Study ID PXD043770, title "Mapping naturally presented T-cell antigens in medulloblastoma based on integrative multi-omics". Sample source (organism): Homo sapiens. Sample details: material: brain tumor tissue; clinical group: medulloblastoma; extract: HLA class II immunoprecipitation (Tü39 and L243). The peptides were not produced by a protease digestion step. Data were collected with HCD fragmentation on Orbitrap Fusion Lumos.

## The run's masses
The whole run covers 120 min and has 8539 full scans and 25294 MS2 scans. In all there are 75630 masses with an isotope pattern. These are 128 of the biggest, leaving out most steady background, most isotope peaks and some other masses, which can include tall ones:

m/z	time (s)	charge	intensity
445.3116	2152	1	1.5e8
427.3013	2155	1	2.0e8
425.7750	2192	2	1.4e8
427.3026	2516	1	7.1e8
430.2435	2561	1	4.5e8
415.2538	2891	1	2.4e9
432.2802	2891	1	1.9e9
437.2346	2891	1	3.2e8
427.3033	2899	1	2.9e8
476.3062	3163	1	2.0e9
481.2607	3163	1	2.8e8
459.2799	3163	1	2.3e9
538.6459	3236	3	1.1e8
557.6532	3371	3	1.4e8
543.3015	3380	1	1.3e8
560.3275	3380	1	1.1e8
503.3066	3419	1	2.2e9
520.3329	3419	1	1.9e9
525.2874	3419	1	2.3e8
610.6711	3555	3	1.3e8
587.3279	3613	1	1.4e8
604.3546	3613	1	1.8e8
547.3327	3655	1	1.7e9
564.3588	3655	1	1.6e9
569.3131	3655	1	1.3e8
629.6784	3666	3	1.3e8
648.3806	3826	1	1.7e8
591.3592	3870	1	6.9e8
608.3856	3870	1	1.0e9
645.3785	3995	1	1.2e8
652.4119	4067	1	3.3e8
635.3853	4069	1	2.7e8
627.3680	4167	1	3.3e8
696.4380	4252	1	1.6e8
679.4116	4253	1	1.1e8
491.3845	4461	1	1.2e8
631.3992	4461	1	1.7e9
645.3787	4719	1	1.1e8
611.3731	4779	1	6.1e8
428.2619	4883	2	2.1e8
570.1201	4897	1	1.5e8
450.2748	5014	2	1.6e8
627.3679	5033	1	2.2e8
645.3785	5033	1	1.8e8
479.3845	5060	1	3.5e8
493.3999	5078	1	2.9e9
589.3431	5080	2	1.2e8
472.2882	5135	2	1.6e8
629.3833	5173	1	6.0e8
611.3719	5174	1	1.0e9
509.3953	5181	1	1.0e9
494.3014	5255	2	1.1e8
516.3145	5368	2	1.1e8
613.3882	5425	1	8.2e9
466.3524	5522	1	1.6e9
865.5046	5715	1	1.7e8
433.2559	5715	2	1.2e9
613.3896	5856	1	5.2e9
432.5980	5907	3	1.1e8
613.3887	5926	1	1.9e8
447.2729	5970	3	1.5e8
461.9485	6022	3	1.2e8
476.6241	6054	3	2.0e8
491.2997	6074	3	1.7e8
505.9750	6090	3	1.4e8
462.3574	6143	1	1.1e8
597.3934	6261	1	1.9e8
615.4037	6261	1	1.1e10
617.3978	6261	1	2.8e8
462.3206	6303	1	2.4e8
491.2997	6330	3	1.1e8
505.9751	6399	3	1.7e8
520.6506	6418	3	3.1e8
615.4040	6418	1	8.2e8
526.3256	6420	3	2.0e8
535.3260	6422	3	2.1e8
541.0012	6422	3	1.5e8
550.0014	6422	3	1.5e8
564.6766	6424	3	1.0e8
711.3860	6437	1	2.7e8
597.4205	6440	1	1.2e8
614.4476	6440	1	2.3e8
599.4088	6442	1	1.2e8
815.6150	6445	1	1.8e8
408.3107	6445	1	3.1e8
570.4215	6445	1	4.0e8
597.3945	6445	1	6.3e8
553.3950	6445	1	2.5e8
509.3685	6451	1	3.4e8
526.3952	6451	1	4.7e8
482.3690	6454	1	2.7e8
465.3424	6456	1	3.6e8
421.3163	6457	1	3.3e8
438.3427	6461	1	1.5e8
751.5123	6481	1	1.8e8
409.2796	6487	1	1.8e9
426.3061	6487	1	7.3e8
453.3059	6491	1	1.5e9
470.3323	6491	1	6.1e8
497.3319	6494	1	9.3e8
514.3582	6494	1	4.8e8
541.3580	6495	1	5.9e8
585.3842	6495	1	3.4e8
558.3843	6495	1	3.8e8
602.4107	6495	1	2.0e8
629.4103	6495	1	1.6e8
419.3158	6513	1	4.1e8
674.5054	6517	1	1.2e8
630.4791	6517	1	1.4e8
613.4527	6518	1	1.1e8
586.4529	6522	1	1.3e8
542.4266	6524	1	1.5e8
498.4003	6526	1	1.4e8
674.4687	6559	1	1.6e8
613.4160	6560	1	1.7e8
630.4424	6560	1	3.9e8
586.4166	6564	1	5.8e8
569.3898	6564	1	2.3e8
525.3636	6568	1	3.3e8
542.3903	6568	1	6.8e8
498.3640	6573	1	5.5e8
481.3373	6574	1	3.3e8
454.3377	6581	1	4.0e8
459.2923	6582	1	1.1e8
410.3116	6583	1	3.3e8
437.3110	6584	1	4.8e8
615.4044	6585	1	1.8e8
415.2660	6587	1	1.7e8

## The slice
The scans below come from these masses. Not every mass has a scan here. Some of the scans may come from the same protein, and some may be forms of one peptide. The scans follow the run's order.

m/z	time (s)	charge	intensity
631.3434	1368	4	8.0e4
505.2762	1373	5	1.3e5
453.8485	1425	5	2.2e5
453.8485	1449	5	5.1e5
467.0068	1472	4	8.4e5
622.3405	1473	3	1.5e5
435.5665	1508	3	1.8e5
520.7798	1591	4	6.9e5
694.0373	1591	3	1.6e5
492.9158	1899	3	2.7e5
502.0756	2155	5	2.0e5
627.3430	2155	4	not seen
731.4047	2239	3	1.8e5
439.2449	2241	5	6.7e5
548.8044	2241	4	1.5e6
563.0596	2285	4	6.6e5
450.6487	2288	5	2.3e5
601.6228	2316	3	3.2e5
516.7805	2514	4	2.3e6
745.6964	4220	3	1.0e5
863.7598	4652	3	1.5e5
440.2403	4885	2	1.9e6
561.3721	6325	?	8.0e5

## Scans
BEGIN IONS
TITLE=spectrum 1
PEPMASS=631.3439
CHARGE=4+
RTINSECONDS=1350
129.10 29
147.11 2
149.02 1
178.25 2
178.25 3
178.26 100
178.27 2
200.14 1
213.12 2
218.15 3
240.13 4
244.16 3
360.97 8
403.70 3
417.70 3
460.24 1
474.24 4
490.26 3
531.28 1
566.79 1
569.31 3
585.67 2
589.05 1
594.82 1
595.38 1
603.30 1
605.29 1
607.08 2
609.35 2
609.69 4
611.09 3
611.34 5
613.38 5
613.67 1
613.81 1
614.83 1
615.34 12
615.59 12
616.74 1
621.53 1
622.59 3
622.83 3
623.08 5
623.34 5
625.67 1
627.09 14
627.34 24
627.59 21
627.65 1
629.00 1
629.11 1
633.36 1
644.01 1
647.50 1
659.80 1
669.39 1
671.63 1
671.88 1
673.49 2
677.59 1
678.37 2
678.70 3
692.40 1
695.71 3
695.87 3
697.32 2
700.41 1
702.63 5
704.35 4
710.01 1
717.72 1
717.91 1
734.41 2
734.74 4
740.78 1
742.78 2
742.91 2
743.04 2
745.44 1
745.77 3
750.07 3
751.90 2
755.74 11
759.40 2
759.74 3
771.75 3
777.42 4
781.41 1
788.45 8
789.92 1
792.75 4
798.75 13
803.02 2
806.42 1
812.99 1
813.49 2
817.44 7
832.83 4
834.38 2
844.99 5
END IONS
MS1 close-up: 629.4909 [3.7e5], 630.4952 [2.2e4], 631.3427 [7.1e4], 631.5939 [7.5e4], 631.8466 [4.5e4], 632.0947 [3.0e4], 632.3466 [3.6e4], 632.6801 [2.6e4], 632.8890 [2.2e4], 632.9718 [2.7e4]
Interpretation: KEGGPNNHLLKNM[Oxidation]KKIVDQNTK (confidence 0.99)
From: Carboxypeptidase E (CPE, P16870)
Peak labels: y1 (147.11), y4 (490.26), y5 (605.29), y6 (704.35), y7 (817.44), y13(2+) (788.45), y14(2+) (844.99), y15(3+) (609.35), y18(3+) (717.72), y20(3+) (755.74), y21(3+) (798.75), b7 (697.32), b8 (834.38), b8(2+) (417.70), b9(2+) (474.24), b15(3+) (569.31), b18(3+) (678.37), b21(3+) (792.75), y1-H2O (129.10), y14-CH4SO(2+) (812.99), b2-H2O (240.13), precursor-CH4SO(4+) (615.34), precursor-NH3(4+) (627.09), precursor-CH4SO(4+) isotope (615.59), precursor-NH3(4+) isotope (627.34), precursor-NH3(4+) 2nd isotope (627.59), b18(3+) isotope (678.70), y14-CH4SO(2+) isotope (813.49)

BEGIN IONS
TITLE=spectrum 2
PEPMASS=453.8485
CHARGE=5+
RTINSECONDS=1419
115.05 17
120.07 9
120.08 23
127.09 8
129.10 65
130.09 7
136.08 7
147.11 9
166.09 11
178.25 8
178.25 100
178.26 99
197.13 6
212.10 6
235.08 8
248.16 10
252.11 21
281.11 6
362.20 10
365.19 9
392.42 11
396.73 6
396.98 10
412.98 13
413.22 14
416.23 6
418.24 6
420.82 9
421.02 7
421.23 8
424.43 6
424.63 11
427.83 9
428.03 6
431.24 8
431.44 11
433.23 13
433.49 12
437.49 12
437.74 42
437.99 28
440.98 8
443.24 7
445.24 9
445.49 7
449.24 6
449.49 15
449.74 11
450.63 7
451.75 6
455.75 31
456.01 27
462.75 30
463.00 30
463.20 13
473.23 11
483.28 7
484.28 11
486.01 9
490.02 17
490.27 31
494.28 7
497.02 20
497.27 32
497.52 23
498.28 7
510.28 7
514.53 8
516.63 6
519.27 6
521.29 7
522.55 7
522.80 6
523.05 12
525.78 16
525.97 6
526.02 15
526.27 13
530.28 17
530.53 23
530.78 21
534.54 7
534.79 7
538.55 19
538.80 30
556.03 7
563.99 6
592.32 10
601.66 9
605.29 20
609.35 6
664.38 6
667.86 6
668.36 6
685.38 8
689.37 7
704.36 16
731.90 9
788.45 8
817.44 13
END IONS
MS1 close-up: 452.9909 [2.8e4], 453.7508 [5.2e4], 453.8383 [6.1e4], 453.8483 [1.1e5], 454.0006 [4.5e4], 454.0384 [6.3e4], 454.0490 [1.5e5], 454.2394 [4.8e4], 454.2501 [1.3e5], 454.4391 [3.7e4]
Against scan 1, the neutral mass is about 257.14 Da lighter. Shared peaks include that scan's y1, y4, y5, y6, y7, y13(2+) and y15(3+).
Interpretation: GGPNNHLLKNM[Oxidation]KKIVDQNTK (confidence 0.90)
From: Carboxypeptidase E (CPE, P16870)
Peak labels: y1 (147.11), y2 (248.16), y3 (362.20), y4 (490.27), y5 (605.29), y6 (704.36), y7 (817.44), y11(2+) (667.86), y12(2+) (731.90), y13(2+) (788.45), y13(3+) (525.97), y15(3+) (609.35), y17(3+) (685.38), b2 (115.05), b3 (212.10), b14(3+) (521.29), y1-H2O (129.10), y1-NH3 (130.09), y4-NH3 (473.23), y11(2+) isotope (668.36)

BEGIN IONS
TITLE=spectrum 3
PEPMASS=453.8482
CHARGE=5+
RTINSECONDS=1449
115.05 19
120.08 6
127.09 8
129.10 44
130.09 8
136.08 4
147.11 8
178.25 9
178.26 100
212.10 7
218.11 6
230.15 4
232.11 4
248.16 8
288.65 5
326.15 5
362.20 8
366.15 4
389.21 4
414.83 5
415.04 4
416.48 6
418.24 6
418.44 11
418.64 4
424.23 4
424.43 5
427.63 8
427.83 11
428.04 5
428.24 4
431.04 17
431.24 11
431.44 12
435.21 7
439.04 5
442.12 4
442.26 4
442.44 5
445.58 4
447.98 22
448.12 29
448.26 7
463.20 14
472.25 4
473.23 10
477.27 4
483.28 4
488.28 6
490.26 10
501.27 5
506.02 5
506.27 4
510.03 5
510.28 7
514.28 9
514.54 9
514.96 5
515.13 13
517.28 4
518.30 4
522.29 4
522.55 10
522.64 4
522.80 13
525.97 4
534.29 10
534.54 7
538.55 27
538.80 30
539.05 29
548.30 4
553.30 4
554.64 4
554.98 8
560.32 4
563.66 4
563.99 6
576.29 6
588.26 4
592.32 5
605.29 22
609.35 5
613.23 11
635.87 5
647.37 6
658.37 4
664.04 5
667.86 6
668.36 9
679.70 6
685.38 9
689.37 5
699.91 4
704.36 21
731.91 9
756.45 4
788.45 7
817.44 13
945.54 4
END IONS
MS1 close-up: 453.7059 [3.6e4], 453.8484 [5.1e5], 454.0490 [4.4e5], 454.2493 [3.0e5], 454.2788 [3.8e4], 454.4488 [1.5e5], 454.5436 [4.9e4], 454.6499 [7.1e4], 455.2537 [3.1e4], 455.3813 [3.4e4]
The same precursor as scan 2. The peaks in common include scan 2's y5, y6, y7, y12(2+), y13(2+), y13(3+), y15(3+) and y17(3+).
Interpretation: GGPNNHLLKNM[Oxidation]KKIVDQNTK (confidence 0.99)
From: Carboxypeptidase E (CPE, P16870)
Peak labels: y1 (147.11), y2 (248.16), y3 (362.20), y4 (490.26), y5 (605.29), y6 (704.36), y7 (817.44), y8 (945.54), y12(2+) (731.91), y12(3+) (488.28), y13(2+) (788.45), y13(3+) (525.97), y14(3+) (563.66), y15(3+) (609.35), y16(3+) (647.37), y17(3+) (685.38), y18(5+) (431.04), y19(5+) (442.44), b2 (115.05), b3 (212.10), b4 (326.15), y1-H2O (129.10), y1-NH3 (130.09), y2-H2O (230.15), y4-H2O (472.25), y4-NH3 (473.23), y5-NH3 (588.26), y12-CH4SO(2+) (699.91), y13-CH4SO(2+) (756.45), internal NNH (366.15), internal PNNH (463.20), internal PNNHL (576.29), internal PNNHLL (689.37), y18(5+) isotope (431.24), y18(5+) 2nd isotope (431.44), y14(3+) isotope (563.99)

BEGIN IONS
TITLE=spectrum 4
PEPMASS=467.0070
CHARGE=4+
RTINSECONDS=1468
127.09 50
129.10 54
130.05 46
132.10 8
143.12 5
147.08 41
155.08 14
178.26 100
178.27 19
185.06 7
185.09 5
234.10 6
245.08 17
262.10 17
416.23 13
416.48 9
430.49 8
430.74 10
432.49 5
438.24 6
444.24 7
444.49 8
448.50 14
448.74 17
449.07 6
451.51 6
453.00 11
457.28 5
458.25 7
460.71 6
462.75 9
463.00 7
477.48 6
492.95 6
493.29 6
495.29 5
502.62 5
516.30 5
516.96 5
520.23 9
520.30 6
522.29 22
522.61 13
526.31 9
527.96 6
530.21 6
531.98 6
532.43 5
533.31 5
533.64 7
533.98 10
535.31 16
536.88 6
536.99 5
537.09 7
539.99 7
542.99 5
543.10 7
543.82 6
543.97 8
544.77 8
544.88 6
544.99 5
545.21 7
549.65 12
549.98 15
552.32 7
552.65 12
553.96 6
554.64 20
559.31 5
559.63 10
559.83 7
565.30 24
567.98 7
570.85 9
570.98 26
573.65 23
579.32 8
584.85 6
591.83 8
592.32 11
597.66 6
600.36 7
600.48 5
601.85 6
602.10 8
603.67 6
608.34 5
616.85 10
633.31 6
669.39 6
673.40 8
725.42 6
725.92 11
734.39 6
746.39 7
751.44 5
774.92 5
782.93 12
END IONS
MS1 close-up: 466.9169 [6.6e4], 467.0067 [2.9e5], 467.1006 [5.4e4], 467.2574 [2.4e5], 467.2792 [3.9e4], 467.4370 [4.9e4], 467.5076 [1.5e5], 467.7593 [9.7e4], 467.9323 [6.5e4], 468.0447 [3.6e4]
Interpretation: GPNNHLLKNM[Oxidation]KKIVDQ (confidence 0.90)
From: Carboxypeptidase E (CPE, P16870)
Peak labels: y1 (147.08), y2 (262.10), y10(2+) (616.85), y11(2+) (673.40), y14(3+) (570.98), b2 (155.08), b5 (520.23), b6 (633.31), b7 (746.39), b14(3+) (535.31), b15(3+) (573.65), y1-NH3 (130.05), y2-NH3 (245.08), y10-CH4SO(2+) (584.85), y10-NH3(2+) (608.34), a2 (127.09), precursor-NH3(4+) (462.75), precursor-NH3(4+) isotope (463.00)

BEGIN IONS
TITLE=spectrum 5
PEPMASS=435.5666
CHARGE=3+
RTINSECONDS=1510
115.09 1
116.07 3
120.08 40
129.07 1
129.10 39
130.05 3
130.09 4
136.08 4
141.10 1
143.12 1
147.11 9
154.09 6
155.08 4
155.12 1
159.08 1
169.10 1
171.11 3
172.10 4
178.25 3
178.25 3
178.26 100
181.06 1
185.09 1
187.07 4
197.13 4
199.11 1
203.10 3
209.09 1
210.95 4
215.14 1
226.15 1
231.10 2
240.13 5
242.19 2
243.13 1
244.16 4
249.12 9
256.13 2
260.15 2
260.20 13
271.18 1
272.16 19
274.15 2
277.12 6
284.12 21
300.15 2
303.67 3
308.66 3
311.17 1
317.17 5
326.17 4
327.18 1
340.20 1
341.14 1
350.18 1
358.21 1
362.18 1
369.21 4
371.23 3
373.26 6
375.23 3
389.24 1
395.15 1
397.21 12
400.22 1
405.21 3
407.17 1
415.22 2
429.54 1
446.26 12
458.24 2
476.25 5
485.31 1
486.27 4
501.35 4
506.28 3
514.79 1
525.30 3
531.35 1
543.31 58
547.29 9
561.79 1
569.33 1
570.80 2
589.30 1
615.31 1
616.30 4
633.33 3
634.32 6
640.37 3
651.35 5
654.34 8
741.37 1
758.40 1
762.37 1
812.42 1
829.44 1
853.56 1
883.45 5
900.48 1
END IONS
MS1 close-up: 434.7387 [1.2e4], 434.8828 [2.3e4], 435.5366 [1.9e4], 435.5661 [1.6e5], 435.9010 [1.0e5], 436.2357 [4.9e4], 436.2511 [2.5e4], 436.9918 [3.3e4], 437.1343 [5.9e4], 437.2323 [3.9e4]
Interpretation: FEKAASQPGELK (confidence 0.99)
From: Carboxypeptidase E (CPE, P16870)
Peak labels: y1 (147.11), y2 (260.20), y3 (389.24), y4 (446.26), y5 (543.31), y5(2+) (272.16), y7 (758.40), y8 (829.44), y8(2+) (415.22), y9 (900.48), y10(2+) (514.79), b2 (277.12), b3 (405.21), b4 (476.25), b5 (547.29), b5(2+) (274.15), b6 (634.32), b7 (762.37), y1-H2O (129.10), y1-NH3 (130.09), y2-H2O (242.19), y3-H2O (371.23), y5-H2O (525.30), y6-NH3 (654.34), y6-H2O(2+) (327.18), y7-NH3 (741.37), y8-NH3 (812.42), y9-NH3 (883.45), y10-NH3(2+) (506.28), b4-H2O (458.24), b6-H2O (616.30), b6-H2O(2+) (308.66), a2 (249.12), internal PG (155.08), internal AS (159.08), internal GE (187.07), internal EL-CO (215.14), internal EL (243.13), internal KAA (271.18), internal PGE (284.12), internal GEL (300.15), internal KAAS (358.21), internal PGEL (397.21), internal EKAA (400.22), F immonium (120.08)

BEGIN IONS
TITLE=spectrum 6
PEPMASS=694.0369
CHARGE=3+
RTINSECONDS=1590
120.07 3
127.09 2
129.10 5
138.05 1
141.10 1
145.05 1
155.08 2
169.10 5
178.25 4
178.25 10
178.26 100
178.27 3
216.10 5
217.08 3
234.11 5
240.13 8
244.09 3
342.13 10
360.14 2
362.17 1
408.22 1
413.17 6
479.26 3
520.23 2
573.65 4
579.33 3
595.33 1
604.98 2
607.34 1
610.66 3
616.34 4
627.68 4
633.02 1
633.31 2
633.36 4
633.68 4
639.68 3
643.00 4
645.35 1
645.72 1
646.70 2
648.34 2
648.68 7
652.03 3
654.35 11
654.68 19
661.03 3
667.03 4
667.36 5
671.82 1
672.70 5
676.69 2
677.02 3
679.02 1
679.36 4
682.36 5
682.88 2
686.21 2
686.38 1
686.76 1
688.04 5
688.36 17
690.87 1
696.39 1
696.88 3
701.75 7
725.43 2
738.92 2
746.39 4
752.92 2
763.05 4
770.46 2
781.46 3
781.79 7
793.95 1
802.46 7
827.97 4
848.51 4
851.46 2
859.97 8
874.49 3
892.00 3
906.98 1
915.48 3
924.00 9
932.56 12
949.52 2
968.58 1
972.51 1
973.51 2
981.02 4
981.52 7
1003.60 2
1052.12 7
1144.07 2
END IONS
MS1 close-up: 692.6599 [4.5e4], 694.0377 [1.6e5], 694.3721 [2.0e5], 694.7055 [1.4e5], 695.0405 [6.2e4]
Compared with scan 4, the neutral mass is about 215.09 Da heavier. The peaks in common include scan 4's b2, b5, b6 and b7. Shifted by that mass: scan 4's y1 to 362.17 (y3 here).
Interpretation: GPNNHLLKNM[Oxidation]KKIVDQNT (confidence 0.99)
From: Carboxypeptidase E (CPE, P16870)
Peak labels: y1 (120.07), y2 (234.11), y3 (362.17), b2 (155.08), b5 (520.23), b6 (633.31), b7 (746.39), b8 (874.49), b12(2+) (696.39), b13(2+) (752.92), b14(2+) (802.46), b15(2+) (859.97), b16(2+) (924.00), b17(2+) (981.02), y2-H2O (216.10), y2-NH3 (217.08), b14-NH3(2+) (793.95), b15-NH3(2+) (851.46), b16-NH3(2+) (915.48), b17-NH3(2+) (972.51), a2 (127.09), precursor-CH4SO(3+) (672.70), precursor-H2O(3+) (688.04), precursor-NH3(3+) (688.36), b17(2+) isotope (981.52)

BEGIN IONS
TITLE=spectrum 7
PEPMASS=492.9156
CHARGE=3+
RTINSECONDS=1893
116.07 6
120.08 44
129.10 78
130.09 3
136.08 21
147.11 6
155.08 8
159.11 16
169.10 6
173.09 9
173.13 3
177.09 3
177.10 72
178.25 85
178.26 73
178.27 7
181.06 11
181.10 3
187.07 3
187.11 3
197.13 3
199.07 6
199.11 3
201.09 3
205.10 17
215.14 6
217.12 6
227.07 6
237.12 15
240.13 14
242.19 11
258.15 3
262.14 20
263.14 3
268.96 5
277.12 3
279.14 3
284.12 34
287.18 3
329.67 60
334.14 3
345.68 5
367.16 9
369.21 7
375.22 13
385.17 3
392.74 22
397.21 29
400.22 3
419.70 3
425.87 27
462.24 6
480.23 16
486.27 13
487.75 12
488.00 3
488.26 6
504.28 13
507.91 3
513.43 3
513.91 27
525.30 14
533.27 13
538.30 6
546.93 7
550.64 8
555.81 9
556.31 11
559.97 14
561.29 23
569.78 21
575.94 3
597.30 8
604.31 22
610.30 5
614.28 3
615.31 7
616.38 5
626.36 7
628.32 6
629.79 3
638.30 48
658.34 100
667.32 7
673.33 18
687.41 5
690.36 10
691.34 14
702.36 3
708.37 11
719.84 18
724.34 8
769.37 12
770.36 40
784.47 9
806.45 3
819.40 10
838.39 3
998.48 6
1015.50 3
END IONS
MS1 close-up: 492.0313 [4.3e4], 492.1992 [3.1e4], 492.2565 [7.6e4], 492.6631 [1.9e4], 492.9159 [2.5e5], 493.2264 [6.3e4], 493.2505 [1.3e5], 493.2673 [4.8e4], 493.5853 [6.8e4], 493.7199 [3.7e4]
Interpretation: GFEKAASQPGELKD (confidence 0.99)
From: Carboxypeptidase E (CPE, P16870)
Peak labels: y2 (262.14), y3 (375.22), y5 (561.29), y6 (658.34), y6(2+) (329.67), y10 (1015.50), b2 (205.10), b3 (334.14), b4 (462.24), b5 (533.27), b6 (604.31), b7 (691.34), b8 (819.40), y7-NH3 (769.37), y10-NH3 (998.48), y12-NH3(2+) (628.32), b7-H2O (673.33), a2 (177.10), internal PGE (284.12), internal PGEL (397.21), internal EKAA (400.22), internal PGELK (525.30), F immonium (120.08)

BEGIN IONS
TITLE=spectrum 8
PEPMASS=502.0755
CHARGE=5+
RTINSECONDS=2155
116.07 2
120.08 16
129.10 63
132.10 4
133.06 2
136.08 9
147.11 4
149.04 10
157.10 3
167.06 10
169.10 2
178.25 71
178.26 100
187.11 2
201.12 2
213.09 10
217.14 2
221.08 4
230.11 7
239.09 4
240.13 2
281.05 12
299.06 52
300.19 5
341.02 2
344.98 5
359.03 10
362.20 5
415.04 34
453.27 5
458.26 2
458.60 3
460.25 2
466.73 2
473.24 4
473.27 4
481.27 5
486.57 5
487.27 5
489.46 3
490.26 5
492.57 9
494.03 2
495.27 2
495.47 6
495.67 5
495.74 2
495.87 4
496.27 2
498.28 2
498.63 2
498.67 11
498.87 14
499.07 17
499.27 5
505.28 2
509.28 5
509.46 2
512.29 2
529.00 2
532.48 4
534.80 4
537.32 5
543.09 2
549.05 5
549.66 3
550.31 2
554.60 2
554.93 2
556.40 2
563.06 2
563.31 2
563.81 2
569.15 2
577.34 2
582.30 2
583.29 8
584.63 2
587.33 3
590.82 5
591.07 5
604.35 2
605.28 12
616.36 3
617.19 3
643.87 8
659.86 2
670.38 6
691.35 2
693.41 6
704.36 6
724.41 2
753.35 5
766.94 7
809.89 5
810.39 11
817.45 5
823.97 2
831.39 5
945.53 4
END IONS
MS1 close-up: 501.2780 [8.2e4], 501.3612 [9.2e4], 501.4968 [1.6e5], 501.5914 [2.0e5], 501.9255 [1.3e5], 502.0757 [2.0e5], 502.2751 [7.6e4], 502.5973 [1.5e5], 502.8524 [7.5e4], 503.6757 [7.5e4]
Compared with scan 1, the neutral mass is about 16.01 Da lighter. Shared peaks include scan 1's y1, y4, y5, y6 and y7.
Interpretation: KEGGPNNHLLKNMKKIVDQNTK (confidence 0.90)
From: Carboxypeptidase E (CPE, P16870)
Peak labels: y1 (147.11), y3 (362.20), y4 (490.26), y5 (605.28), y6 (704.36), y7 (817.45), y8 (945.53), y8(2+) (473.27), y9(2+) (537.32), y11(2+) (659.86), y1-H2O (129.10), y2-NH3(2+) (116.07), y4-NH3 (473.24), b2-H2O (240.13), precursor-NH3(5+) (498.67), precursor-NH3(5+) isotope (498.87), precursor-NH3(5+) 2nd isotope (499.07), precursor-NH3(5+) 3rd isotope (499.27)

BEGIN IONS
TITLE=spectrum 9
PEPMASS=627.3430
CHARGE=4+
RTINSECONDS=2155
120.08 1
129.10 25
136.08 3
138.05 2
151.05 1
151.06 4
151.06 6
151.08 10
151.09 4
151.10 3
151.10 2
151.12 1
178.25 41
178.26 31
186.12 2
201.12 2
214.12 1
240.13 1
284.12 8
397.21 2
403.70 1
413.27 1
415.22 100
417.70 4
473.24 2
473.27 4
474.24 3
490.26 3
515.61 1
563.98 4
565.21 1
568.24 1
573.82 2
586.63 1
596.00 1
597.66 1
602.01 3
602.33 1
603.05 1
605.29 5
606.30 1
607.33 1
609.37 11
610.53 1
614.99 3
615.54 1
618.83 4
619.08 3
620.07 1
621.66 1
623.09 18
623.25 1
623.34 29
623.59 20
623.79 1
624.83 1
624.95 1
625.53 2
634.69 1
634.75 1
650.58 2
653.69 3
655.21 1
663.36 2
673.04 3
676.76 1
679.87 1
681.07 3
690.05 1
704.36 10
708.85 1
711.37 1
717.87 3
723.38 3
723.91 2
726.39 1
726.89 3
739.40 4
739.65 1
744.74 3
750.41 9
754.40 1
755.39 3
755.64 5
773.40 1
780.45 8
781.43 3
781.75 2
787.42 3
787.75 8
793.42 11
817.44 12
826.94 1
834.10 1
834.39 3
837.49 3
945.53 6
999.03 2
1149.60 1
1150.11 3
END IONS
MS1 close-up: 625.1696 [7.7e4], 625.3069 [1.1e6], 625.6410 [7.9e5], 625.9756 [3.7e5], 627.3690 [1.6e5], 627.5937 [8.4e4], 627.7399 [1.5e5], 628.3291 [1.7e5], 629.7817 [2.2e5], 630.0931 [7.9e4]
Same neutral mass as scan 8, in a different charge state and at about the same time. Shared peaks include scan 8's y4, y5, y6, y7, y8 and y8(2+).
Interpretation: KEGGPNNHLLKNMKKIVDQNTK (confidence 0.99)
From: Carboxypeptidase E (CPE, P16870)
Peak labels: y4 (490.26), y5 (605.29), y6 (704.36), y7 (817.44), y8 (945.53), y8(2+) (473.27), y12(2+) (723.91), y13(2+) (780.45), y20(3+) (750.41), y21(3+) (793.42), b8 (834.39), b8(2+) (417.70), b9(2+) (474.24), b15(3+) (563.98), b17(3+) (634.69), b18(3+) (673.04), b21(3+) (787.42), y1-H2O (129.10), y4-NH3 (473.24), b2-H2O (240.13), b13-NH3(2+) (708.85), precursor-NH3(4+) (623.09), precursor-NH3(4+) isotope (623.34), precursor-NH3(4+) 2nd isotope (623.59), b21(3+) isotope (787.75)

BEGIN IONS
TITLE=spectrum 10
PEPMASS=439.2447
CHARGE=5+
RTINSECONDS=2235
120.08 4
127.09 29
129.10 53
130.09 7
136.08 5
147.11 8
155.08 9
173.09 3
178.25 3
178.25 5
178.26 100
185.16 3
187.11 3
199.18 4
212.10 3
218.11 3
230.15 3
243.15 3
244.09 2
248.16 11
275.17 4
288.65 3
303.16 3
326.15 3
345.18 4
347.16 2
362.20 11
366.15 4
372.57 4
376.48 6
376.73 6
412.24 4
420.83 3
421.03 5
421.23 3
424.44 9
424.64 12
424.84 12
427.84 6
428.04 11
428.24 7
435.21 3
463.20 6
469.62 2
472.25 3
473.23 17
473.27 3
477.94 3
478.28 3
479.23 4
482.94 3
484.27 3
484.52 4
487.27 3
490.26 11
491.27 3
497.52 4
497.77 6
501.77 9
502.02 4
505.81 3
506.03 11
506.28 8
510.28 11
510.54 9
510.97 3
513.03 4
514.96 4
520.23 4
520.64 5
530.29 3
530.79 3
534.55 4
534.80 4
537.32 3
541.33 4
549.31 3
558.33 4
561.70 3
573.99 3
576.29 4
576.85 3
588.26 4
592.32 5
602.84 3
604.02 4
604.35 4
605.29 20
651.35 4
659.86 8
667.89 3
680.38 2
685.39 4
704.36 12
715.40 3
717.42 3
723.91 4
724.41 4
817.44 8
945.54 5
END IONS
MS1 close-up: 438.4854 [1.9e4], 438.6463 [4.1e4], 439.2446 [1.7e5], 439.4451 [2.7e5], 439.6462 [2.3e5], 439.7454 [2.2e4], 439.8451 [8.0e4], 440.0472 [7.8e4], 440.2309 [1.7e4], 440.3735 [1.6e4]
Relative to scan 8, this peptide measures about 314.15 Da lighter. Shared peaks include that scan's y4, y5, y6, y7, y8, y8(2+), y9(2+) and y11(2+).
Interpretation: GPNNHLLKNMKKIVDQNTK (confidence 0.99)
From: Carboxypeptidase E (CPE, P16870)
Peak labels: y1 (147.11), y2 (248.16), y3 (362.20), y4 (490.26), y5 (605.29), y6 (704.36), y7 (817.44), y8 (945.54), y8(2+) (473.27), y9(2+) (537.32), y10(2+) (602.84), y11(2+) (659.86), y12(2+) (723.91), y12(3+) (482.94), y13(3+) (520.64), y14(3+) (558.33), y15(3+) (604.02), y18(5+) (427.84), b2 (155.08), b5 (520.23), y1-H2O (129.10), y1-NH3 (130.09), y2-H2O (230.15), y3-NH3 (345.18), y3-NH3(2+) (173.09), y4-H2O (472.25), y4-NH3 (473.23), y5-NH3 (588.26), y11-NH3(2+) (651.35), y12-NH3(2+) (715.40), a2 (127.09), internal PNN (326.15), internal NNH (366.15), internal PNNH (463.20), internal NNHL (479.23), internal LKNM (487.27), internal PNNHL (576.29), y18(5+) isotope (428.04), y18(5+) 2nd isotope (428.24), y12(2+) isotope (724.41)

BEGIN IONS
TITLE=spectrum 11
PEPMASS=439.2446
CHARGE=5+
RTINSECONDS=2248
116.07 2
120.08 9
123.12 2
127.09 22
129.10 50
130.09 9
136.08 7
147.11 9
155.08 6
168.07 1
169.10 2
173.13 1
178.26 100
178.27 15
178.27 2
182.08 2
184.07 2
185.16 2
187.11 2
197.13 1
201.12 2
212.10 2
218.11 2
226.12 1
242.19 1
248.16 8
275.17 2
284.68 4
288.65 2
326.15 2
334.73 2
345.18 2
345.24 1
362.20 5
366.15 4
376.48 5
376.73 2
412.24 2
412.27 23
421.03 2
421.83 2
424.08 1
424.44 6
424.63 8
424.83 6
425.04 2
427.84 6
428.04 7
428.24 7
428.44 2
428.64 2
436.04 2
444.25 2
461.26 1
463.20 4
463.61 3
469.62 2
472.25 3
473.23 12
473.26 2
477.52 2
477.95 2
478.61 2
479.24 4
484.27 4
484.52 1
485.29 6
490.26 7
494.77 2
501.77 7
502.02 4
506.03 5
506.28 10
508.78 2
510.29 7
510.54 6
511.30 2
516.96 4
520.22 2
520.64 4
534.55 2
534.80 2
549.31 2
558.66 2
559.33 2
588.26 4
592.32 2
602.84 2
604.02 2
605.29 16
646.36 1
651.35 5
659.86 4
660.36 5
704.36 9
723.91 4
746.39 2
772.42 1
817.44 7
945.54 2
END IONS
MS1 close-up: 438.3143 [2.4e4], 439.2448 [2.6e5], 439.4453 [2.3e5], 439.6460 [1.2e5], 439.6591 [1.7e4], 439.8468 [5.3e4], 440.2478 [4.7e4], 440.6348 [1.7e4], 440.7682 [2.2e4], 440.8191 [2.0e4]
Same precursor as scan 10 and at about the same time. The peaks in common include that scan's y7, y8, y10(2+), y11(2+), y12(2+), y13(3+), y15(3+) and y18(5+).
Interpretation: GPNNHLLKNMKKIVDQNTK (confidence 0.99)
From: Carboxypeptidase E (CPE, P16870)
Peak labels: y1 (147.11), y2 (248.16), y3 (362.20), y4 (490.26), y5 (605.29), y6 (704.36), y7 (817.44), y8 (945.54), y10(2+) (602.84), y11(2+) (659.86), y12(2+) (723.91), y13(3+) (520.64), y15(3+) (604.02), y18(5+) (427.84), b2 (155.08), b5 (520.22), b7 (746.39), b9(2+) (494.77), y1-H2O (129.10), y1-NH3 (130.09), y2-NH3(2+) (116.07), y3-NH3 (345.18), y4-H2O (472.25), y4-NH3 (473.23), y5-NH3 (588.26), y11-NH3(2+) (651.35), a2 (127.09), internal PNN (326.15), internal NNH (366.15), internal PNNH (463.20), internal NNHL (479.24), y18(5+) isotope (428.04), y18(5+) 2nd isotope (428.24), y18(5+) 3rd isotope (428.44), y11(2+) isotope (660.36)

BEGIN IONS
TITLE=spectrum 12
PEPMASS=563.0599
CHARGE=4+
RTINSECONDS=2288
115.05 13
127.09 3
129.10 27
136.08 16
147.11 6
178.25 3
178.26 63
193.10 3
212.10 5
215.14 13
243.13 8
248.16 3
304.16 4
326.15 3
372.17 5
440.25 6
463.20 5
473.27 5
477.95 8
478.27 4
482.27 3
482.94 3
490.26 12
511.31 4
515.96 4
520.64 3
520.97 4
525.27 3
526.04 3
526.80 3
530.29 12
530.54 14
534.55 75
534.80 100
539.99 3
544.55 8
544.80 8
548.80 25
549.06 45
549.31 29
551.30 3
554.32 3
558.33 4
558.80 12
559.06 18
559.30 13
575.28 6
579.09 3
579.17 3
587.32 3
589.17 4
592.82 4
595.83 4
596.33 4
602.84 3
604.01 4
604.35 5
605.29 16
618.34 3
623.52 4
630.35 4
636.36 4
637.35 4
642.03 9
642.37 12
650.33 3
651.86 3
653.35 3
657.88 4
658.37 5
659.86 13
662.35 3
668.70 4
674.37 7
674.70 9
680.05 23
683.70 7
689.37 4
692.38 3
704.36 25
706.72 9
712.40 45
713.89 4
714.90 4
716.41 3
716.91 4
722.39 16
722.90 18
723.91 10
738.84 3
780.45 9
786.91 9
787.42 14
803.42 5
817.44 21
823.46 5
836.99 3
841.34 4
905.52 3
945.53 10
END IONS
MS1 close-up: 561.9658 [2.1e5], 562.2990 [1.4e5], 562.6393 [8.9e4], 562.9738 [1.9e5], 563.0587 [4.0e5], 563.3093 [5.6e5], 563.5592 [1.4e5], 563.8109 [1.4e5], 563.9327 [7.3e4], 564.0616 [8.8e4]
Relative to scan 3, the neutral mass is about 15.99 Da lighter. Shared peaks include that scan's b4, y1, y2, y4, y5, y6, y7 and y8. Moved by the same mass, divided by the ion's charge: scan 3's y12(2+) to 723.91, y12(3+) to 482.94, y13(2+) to 780.45, y13(3+) to 520.64, y14(3+) to 558.33.
Interpretation: GGPNNHLLKNMKKIVDQNTK (confidence 0.99)
From: Carboxypeptidase E (CPE, P16870)
Peak labels: y1 (147.11), y2 (248.16), y4 (490.26), y5 (605.29), y6 (704.36), y7 (817.44), y8 (945.53), y8(2+) (473.27), y10(2+) (602.84), y11(2+) (659.86), y12(2+) (723.91), y12(3+) (482.94), y13(2+) (780.45), y13(3+) (520.64), y14(2+) (836.99), y14(3+) (558.33), y15(2+) (905.52), y15(3+) (604.01), y16(3+) (642.03), y17(3+) (680.05), y18(3+) (712.40), y18(4+) (534.55), y19(4+) (548.80), b2 (115.05), b3 (212.10), b4 (326.15), b8 (803.42), b13(3+) (478.27), b14(3+) (515.96), b16(3+) (587.32), y1-H2O (129.10), y12-H2O(2+) (714.90), precursor-NH3(4+) (558.80), internal PNNH (463.20), internal PNNHLL (689.37), y13(3+) isotope (520.97), y18(4+) isotope (534.80), y19(4+) isotope (549.06), y19(4+) 2nd isotope (549.31), precursor-NH3(4+) isotope (559.06), precursor-NH3(4+) 2nd isotope (559.30), y15(3+) isotope (604.35), y16(3+) isotope (642.37)

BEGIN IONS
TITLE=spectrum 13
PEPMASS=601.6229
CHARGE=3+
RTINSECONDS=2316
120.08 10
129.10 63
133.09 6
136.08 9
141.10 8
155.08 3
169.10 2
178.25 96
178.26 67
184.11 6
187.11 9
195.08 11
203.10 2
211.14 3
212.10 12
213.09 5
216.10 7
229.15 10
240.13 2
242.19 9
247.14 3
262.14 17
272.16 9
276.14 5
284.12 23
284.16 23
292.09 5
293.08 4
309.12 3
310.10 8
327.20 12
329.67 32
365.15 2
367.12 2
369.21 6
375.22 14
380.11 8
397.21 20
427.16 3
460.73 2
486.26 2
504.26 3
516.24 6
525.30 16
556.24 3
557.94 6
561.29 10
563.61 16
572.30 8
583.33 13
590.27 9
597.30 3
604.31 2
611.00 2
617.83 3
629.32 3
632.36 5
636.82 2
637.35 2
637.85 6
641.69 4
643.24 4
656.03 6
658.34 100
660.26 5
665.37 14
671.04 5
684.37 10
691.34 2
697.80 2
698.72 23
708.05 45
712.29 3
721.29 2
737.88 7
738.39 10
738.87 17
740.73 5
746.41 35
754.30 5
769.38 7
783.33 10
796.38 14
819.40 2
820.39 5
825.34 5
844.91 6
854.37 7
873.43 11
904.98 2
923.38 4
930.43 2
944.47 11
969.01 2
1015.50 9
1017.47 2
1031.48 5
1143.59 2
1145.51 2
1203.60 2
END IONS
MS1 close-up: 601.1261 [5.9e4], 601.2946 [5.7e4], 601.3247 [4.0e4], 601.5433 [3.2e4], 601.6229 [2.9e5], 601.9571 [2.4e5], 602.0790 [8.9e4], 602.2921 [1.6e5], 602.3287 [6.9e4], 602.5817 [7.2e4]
Against scan 7, the neutral mass is about 326.12 Da heavier. Recurring here: scan 7's y2, y3, y5, y6, y6(2+) and y10. Shifted by that mass: that scan's b3 to 660.26 (b6 here), b6 to 930.43 (b9 here), b7 to 1017.47 (b10 here), b8 to 1145.51 (b11 here).
Interpretation: NPDGFEKAASQPGELKD (confidence 0.99)
From: Carboxypeptidase E (CPE, P16870)
Peak labels: y2 (262.14), y3 (375.22), y4 (504.26), y5 (561.29), y6 (658.34), y6(2+) (329.67), y8 (873.43), y9 (944.47), y10 (1015.50), y11 (1143.59), y11(2+) (572.30), y12(2+) (636.82), y14(2+) (738.87), y15(2+) (796.38), y16(2+) (844.91), y16(3+) (563.61), b2 (212.10), b6 (660.26), b9 (930.43), b10 (1017.47), b11 (1145.51), y7-NH3 (769.38), b2-NH3 (195.08), b3-H2O (309.12), b3-NH3 (310.10), b4-NH3 (367.12), b6-NH3 (643.24), a2 (184.11), internal PGE (284.12), internal PGEL (397.21), internal PGELK (525.30), F immonium (120.08)

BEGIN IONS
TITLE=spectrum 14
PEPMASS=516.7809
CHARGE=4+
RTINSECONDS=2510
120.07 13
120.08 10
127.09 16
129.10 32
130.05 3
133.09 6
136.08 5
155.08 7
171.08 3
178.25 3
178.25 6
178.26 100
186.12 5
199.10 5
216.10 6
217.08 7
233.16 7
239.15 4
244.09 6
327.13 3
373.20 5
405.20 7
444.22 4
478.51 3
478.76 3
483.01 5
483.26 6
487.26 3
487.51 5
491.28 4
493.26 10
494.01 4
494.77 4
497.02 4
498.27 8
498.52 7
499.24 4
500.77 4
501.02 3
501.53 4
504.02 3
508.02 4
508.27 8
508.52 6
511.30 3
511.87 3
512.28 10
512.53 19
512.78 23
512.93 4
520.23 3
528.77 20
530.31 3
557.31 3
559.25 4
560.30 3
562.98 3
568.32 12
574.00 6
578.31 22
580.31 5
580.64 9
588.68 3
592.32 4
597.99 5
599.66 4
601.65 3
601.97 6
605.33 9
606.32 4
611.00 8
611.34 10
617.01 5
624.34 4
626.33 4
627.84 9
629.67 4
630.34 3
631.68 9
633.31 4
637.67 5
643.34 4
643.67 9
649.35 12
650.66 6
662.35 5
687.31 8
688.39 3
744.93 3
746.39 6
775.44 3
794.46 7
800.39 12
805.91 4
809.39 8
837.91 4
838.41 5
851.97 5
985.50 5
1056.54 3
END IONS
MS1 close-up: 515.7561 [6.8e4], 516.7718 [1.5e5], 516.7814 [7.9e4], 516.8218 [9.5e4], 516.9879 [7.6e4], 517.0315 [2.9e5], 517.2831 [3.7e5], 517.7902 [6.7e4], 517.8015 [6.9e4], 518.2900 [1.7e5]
Compared with scan 6, this peptide measures about 15.99 Da lighter. Recurring here: that scan's b2, b5, b6, b7 and y1. Moved by the same mass, divided by the ion's charge: scan 6's b12(2+) to 688.39, b13(2+) to 744.93, b14(2+) to 794.46, b15(2+) to 851.97.
Interpretation: GPNNHLLKNMKKIVDQNT (confidence 0.99)
From: Carboxypeptidase E (CPE, P16870)
Peak labels: y1 (120.07), b2 (155.08), b5 (520.23), b6 (633.31), b7 (746.39), b9(2+) (494.77), b11(2+) (624.34), b12(2+) (688.39), b13(2+) (744.93), b14(2+) (794.46), b15(2+) (851.97), b15(3+) (568.32), b16(3+) (611.00), y2-H2O (216.10), y2-NH3 (217.08), a2 (127.09), precursor-H2O(4+) (512.28), precursor-NH3(4+) (512.53), precursor-NH3(4+) isotope (512.78), b16(3+) isotope (611.34)

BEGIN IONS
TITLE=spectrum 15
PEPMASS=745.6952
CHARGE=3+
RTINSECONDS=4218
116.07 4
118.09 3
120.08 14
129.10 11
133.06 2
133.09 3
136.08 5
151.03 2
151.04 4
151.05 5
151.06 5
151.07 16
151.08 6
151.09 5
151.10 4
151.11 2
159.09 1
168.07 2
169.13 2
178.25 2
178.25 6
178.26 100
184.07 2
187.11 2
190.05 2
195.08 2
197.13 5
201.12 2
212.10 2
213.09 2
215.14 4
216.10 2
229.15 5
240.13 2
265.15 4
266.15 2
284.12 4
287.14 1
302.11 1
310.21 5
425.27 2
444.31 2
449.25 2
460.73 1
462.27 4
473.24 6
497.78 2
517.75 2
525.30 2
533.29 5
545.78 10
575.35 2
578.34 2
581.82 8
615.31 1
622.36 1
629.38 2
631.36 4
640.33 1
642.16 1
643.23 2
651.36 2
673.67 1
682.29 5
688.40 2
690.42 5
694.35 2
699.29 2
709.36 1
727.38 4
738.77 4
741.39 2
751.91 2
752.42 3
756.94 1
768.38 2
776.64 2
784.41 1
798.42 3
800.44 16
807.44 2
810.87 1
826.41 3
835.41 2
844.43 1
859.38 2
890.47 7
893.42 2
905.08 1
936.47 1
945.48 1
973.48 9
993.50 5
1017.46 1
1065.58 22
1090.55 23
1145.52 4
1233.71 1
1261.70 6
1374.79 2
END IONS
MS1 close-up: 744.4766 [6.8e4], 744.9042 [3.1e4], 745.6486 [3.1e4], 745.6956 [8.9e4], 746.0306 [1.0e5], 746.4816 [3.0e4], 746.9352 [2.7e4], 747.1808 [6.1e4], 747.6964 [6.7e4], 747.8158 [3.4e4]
Compared with scan 13, this peptide measures about 432.22 Da heavier. Recurring here: scan 13's b2, b10 and b11. Shifted by that mass: that scan's y2 to 694.35 (y5 here), y3 to 807.44 (y6 here), y4 to 936.47 (y7 here), y5 to 993.50 (y8 here), y6 to 1090.55 (y9 here).
Interpretation: NPDGFEKAASQPGELKDWFV (confidence 0.99)
From: Carboxypeptidase E (CPE, P16870)
Peak labels: y1 (118.09), y2 (265.15), y5 (694.35), y6 (807.44), y7 (936.47), y8 (993.50), y9 (1090.55), y9(2+) (545.78), b2 (212.10), b10 (1017.46), b11 (1145.52), b16(2+) (835.41), b2-NH3 (195.08), b6-NH3 (643.23), b16-H2O(2+) (826.41), F immonium (120.08), W immonium (159.09)

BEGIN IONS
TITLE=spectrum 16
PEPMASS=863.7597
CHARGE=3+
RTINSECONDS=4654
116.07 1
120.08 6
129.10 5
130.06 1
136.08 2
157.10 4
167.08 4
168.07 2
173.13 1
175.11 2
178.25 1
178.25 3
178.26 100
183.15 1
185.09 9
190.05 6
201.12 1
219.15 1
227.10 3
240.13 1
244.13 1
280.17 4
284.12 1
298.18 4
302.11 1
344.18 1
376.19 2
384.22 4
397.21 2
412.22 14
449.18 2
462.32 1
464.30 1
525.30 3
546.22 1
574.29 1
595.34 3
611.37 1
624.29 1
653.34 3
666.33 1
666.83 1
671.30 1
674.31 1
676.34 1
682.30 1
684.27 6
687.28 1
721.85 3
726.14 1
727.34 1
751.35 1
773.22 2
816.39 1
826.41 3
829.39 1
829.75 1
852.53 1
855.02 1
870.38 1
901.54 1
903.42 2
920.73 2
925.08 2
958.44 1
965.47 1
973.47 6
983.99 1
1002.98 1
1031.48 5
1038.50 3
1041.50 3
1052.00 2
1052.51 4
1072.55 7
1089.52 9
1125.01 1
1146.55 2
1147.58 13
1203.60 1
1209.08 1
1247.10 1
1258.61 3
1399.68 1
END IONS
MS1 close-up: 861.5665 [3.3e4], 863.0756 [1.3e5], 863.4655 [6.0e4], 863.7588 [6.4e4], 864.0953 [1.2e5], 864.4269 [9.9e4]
Interpretation: PSLNPDGFEKAASQPGELKDWFVG (confidence 0.90)
From: Carboxypeptidase E (CPE, P16870)
Peak labels: y2 (175.11), y6(2+) (376.19), y10 (1147.58), y10(2+) (574.29), y20(2+) (1089.52), y21(2+) (1146.55), b2 (185.09), b3 (298.18), b4 (412.22), b6 (624.29), b14(2+) (721.85), b19(2+) (983.99), b20(2+) (1041.50), y11-NH3 (1258.61), b2-H2O (167.08), b3-H2O (280.17), a2 (157.10), a4 (384.22), internal PGE (284.12), internal PGEL (397.21), internal DWF (449.18), internal PGELK (525.30), internal PDGFE (546.22), internal PDGFEK (674.31), F immonium (120.08)

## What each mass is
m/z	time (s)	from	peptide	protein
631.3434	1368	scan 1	KEGGPNNHLLKNM[Oxidation]KKIVDQNTK	CPE
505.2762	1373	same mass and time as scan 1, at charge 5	KEGGPNNHLLKNM[Oxidation]KKIVDQNTK	CPE
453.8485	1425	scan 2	GGPNNHLLKNM[Oxidation]KKIVDQNTK	CPE
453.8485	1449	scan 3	GGPNNHLLKNM[Oxidation]KKIVDQNTK	CPE
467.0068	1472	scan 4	GPNNHLLKNM[Oxidation]KKIVDQ	CPE
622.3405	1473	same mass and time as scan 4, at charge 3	GPNNHLLKNM[Oxidation]KKIVDQ	CPE
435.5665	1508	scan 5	FEKAASQPGELK	CPE
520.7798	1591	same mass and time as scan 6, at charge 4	GPNNHLLKNM[Oxidation]KKIVDQNT	CPE
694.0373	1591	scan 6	GPNNHLLKNM[Oxidation]KKIVDQNT	CPE
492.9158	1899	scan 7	GFEKAASQPGELKD	CPE
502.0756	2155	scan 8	KEGGPNNHLLKNMKKIVDQNTK	CPE
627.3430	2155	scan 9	KEGGPNNHLLKNMKKIVDQNTK	CPE
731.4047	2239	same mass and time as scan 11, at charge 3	GPNNHLLKNMKKIVDQNTK	CPE
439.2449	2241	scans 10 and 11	GPNNHLLKNMKKIVDQNTK	CPE
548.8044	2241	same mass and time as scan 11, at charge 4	GPNNHLLKNMKKIVDQNTK	CPE
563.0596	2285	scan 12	GGPNNHLLKNMKKIVDQNTK	CPE
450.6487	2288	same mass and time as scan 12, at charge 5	GGPNNHLLKNMKKIVDQNTK	CPE
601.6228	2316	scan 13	NPDGFEKAASQPGELKD	CPE
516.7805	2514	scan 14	GPNNHLLKNMKKIVDQNT	CPE
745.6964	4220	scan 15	NPDGFEKAASQPGELKDWFV	CPE
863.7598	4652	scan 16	PSLNPDGFEKAASQPGELKDWFVG	CPE
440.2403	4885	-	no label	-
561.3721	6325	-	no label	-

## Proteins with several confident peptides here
- Scans 1, 2, 3, 4, 5, 6, 7, 8, 9, 10, 11, 12, 13, 14, 15 and 16: 10 peptides of Carboxypeptidase E (CPE, P16870). These scans cover residues 155-178 and 203-224 of its 476 residues.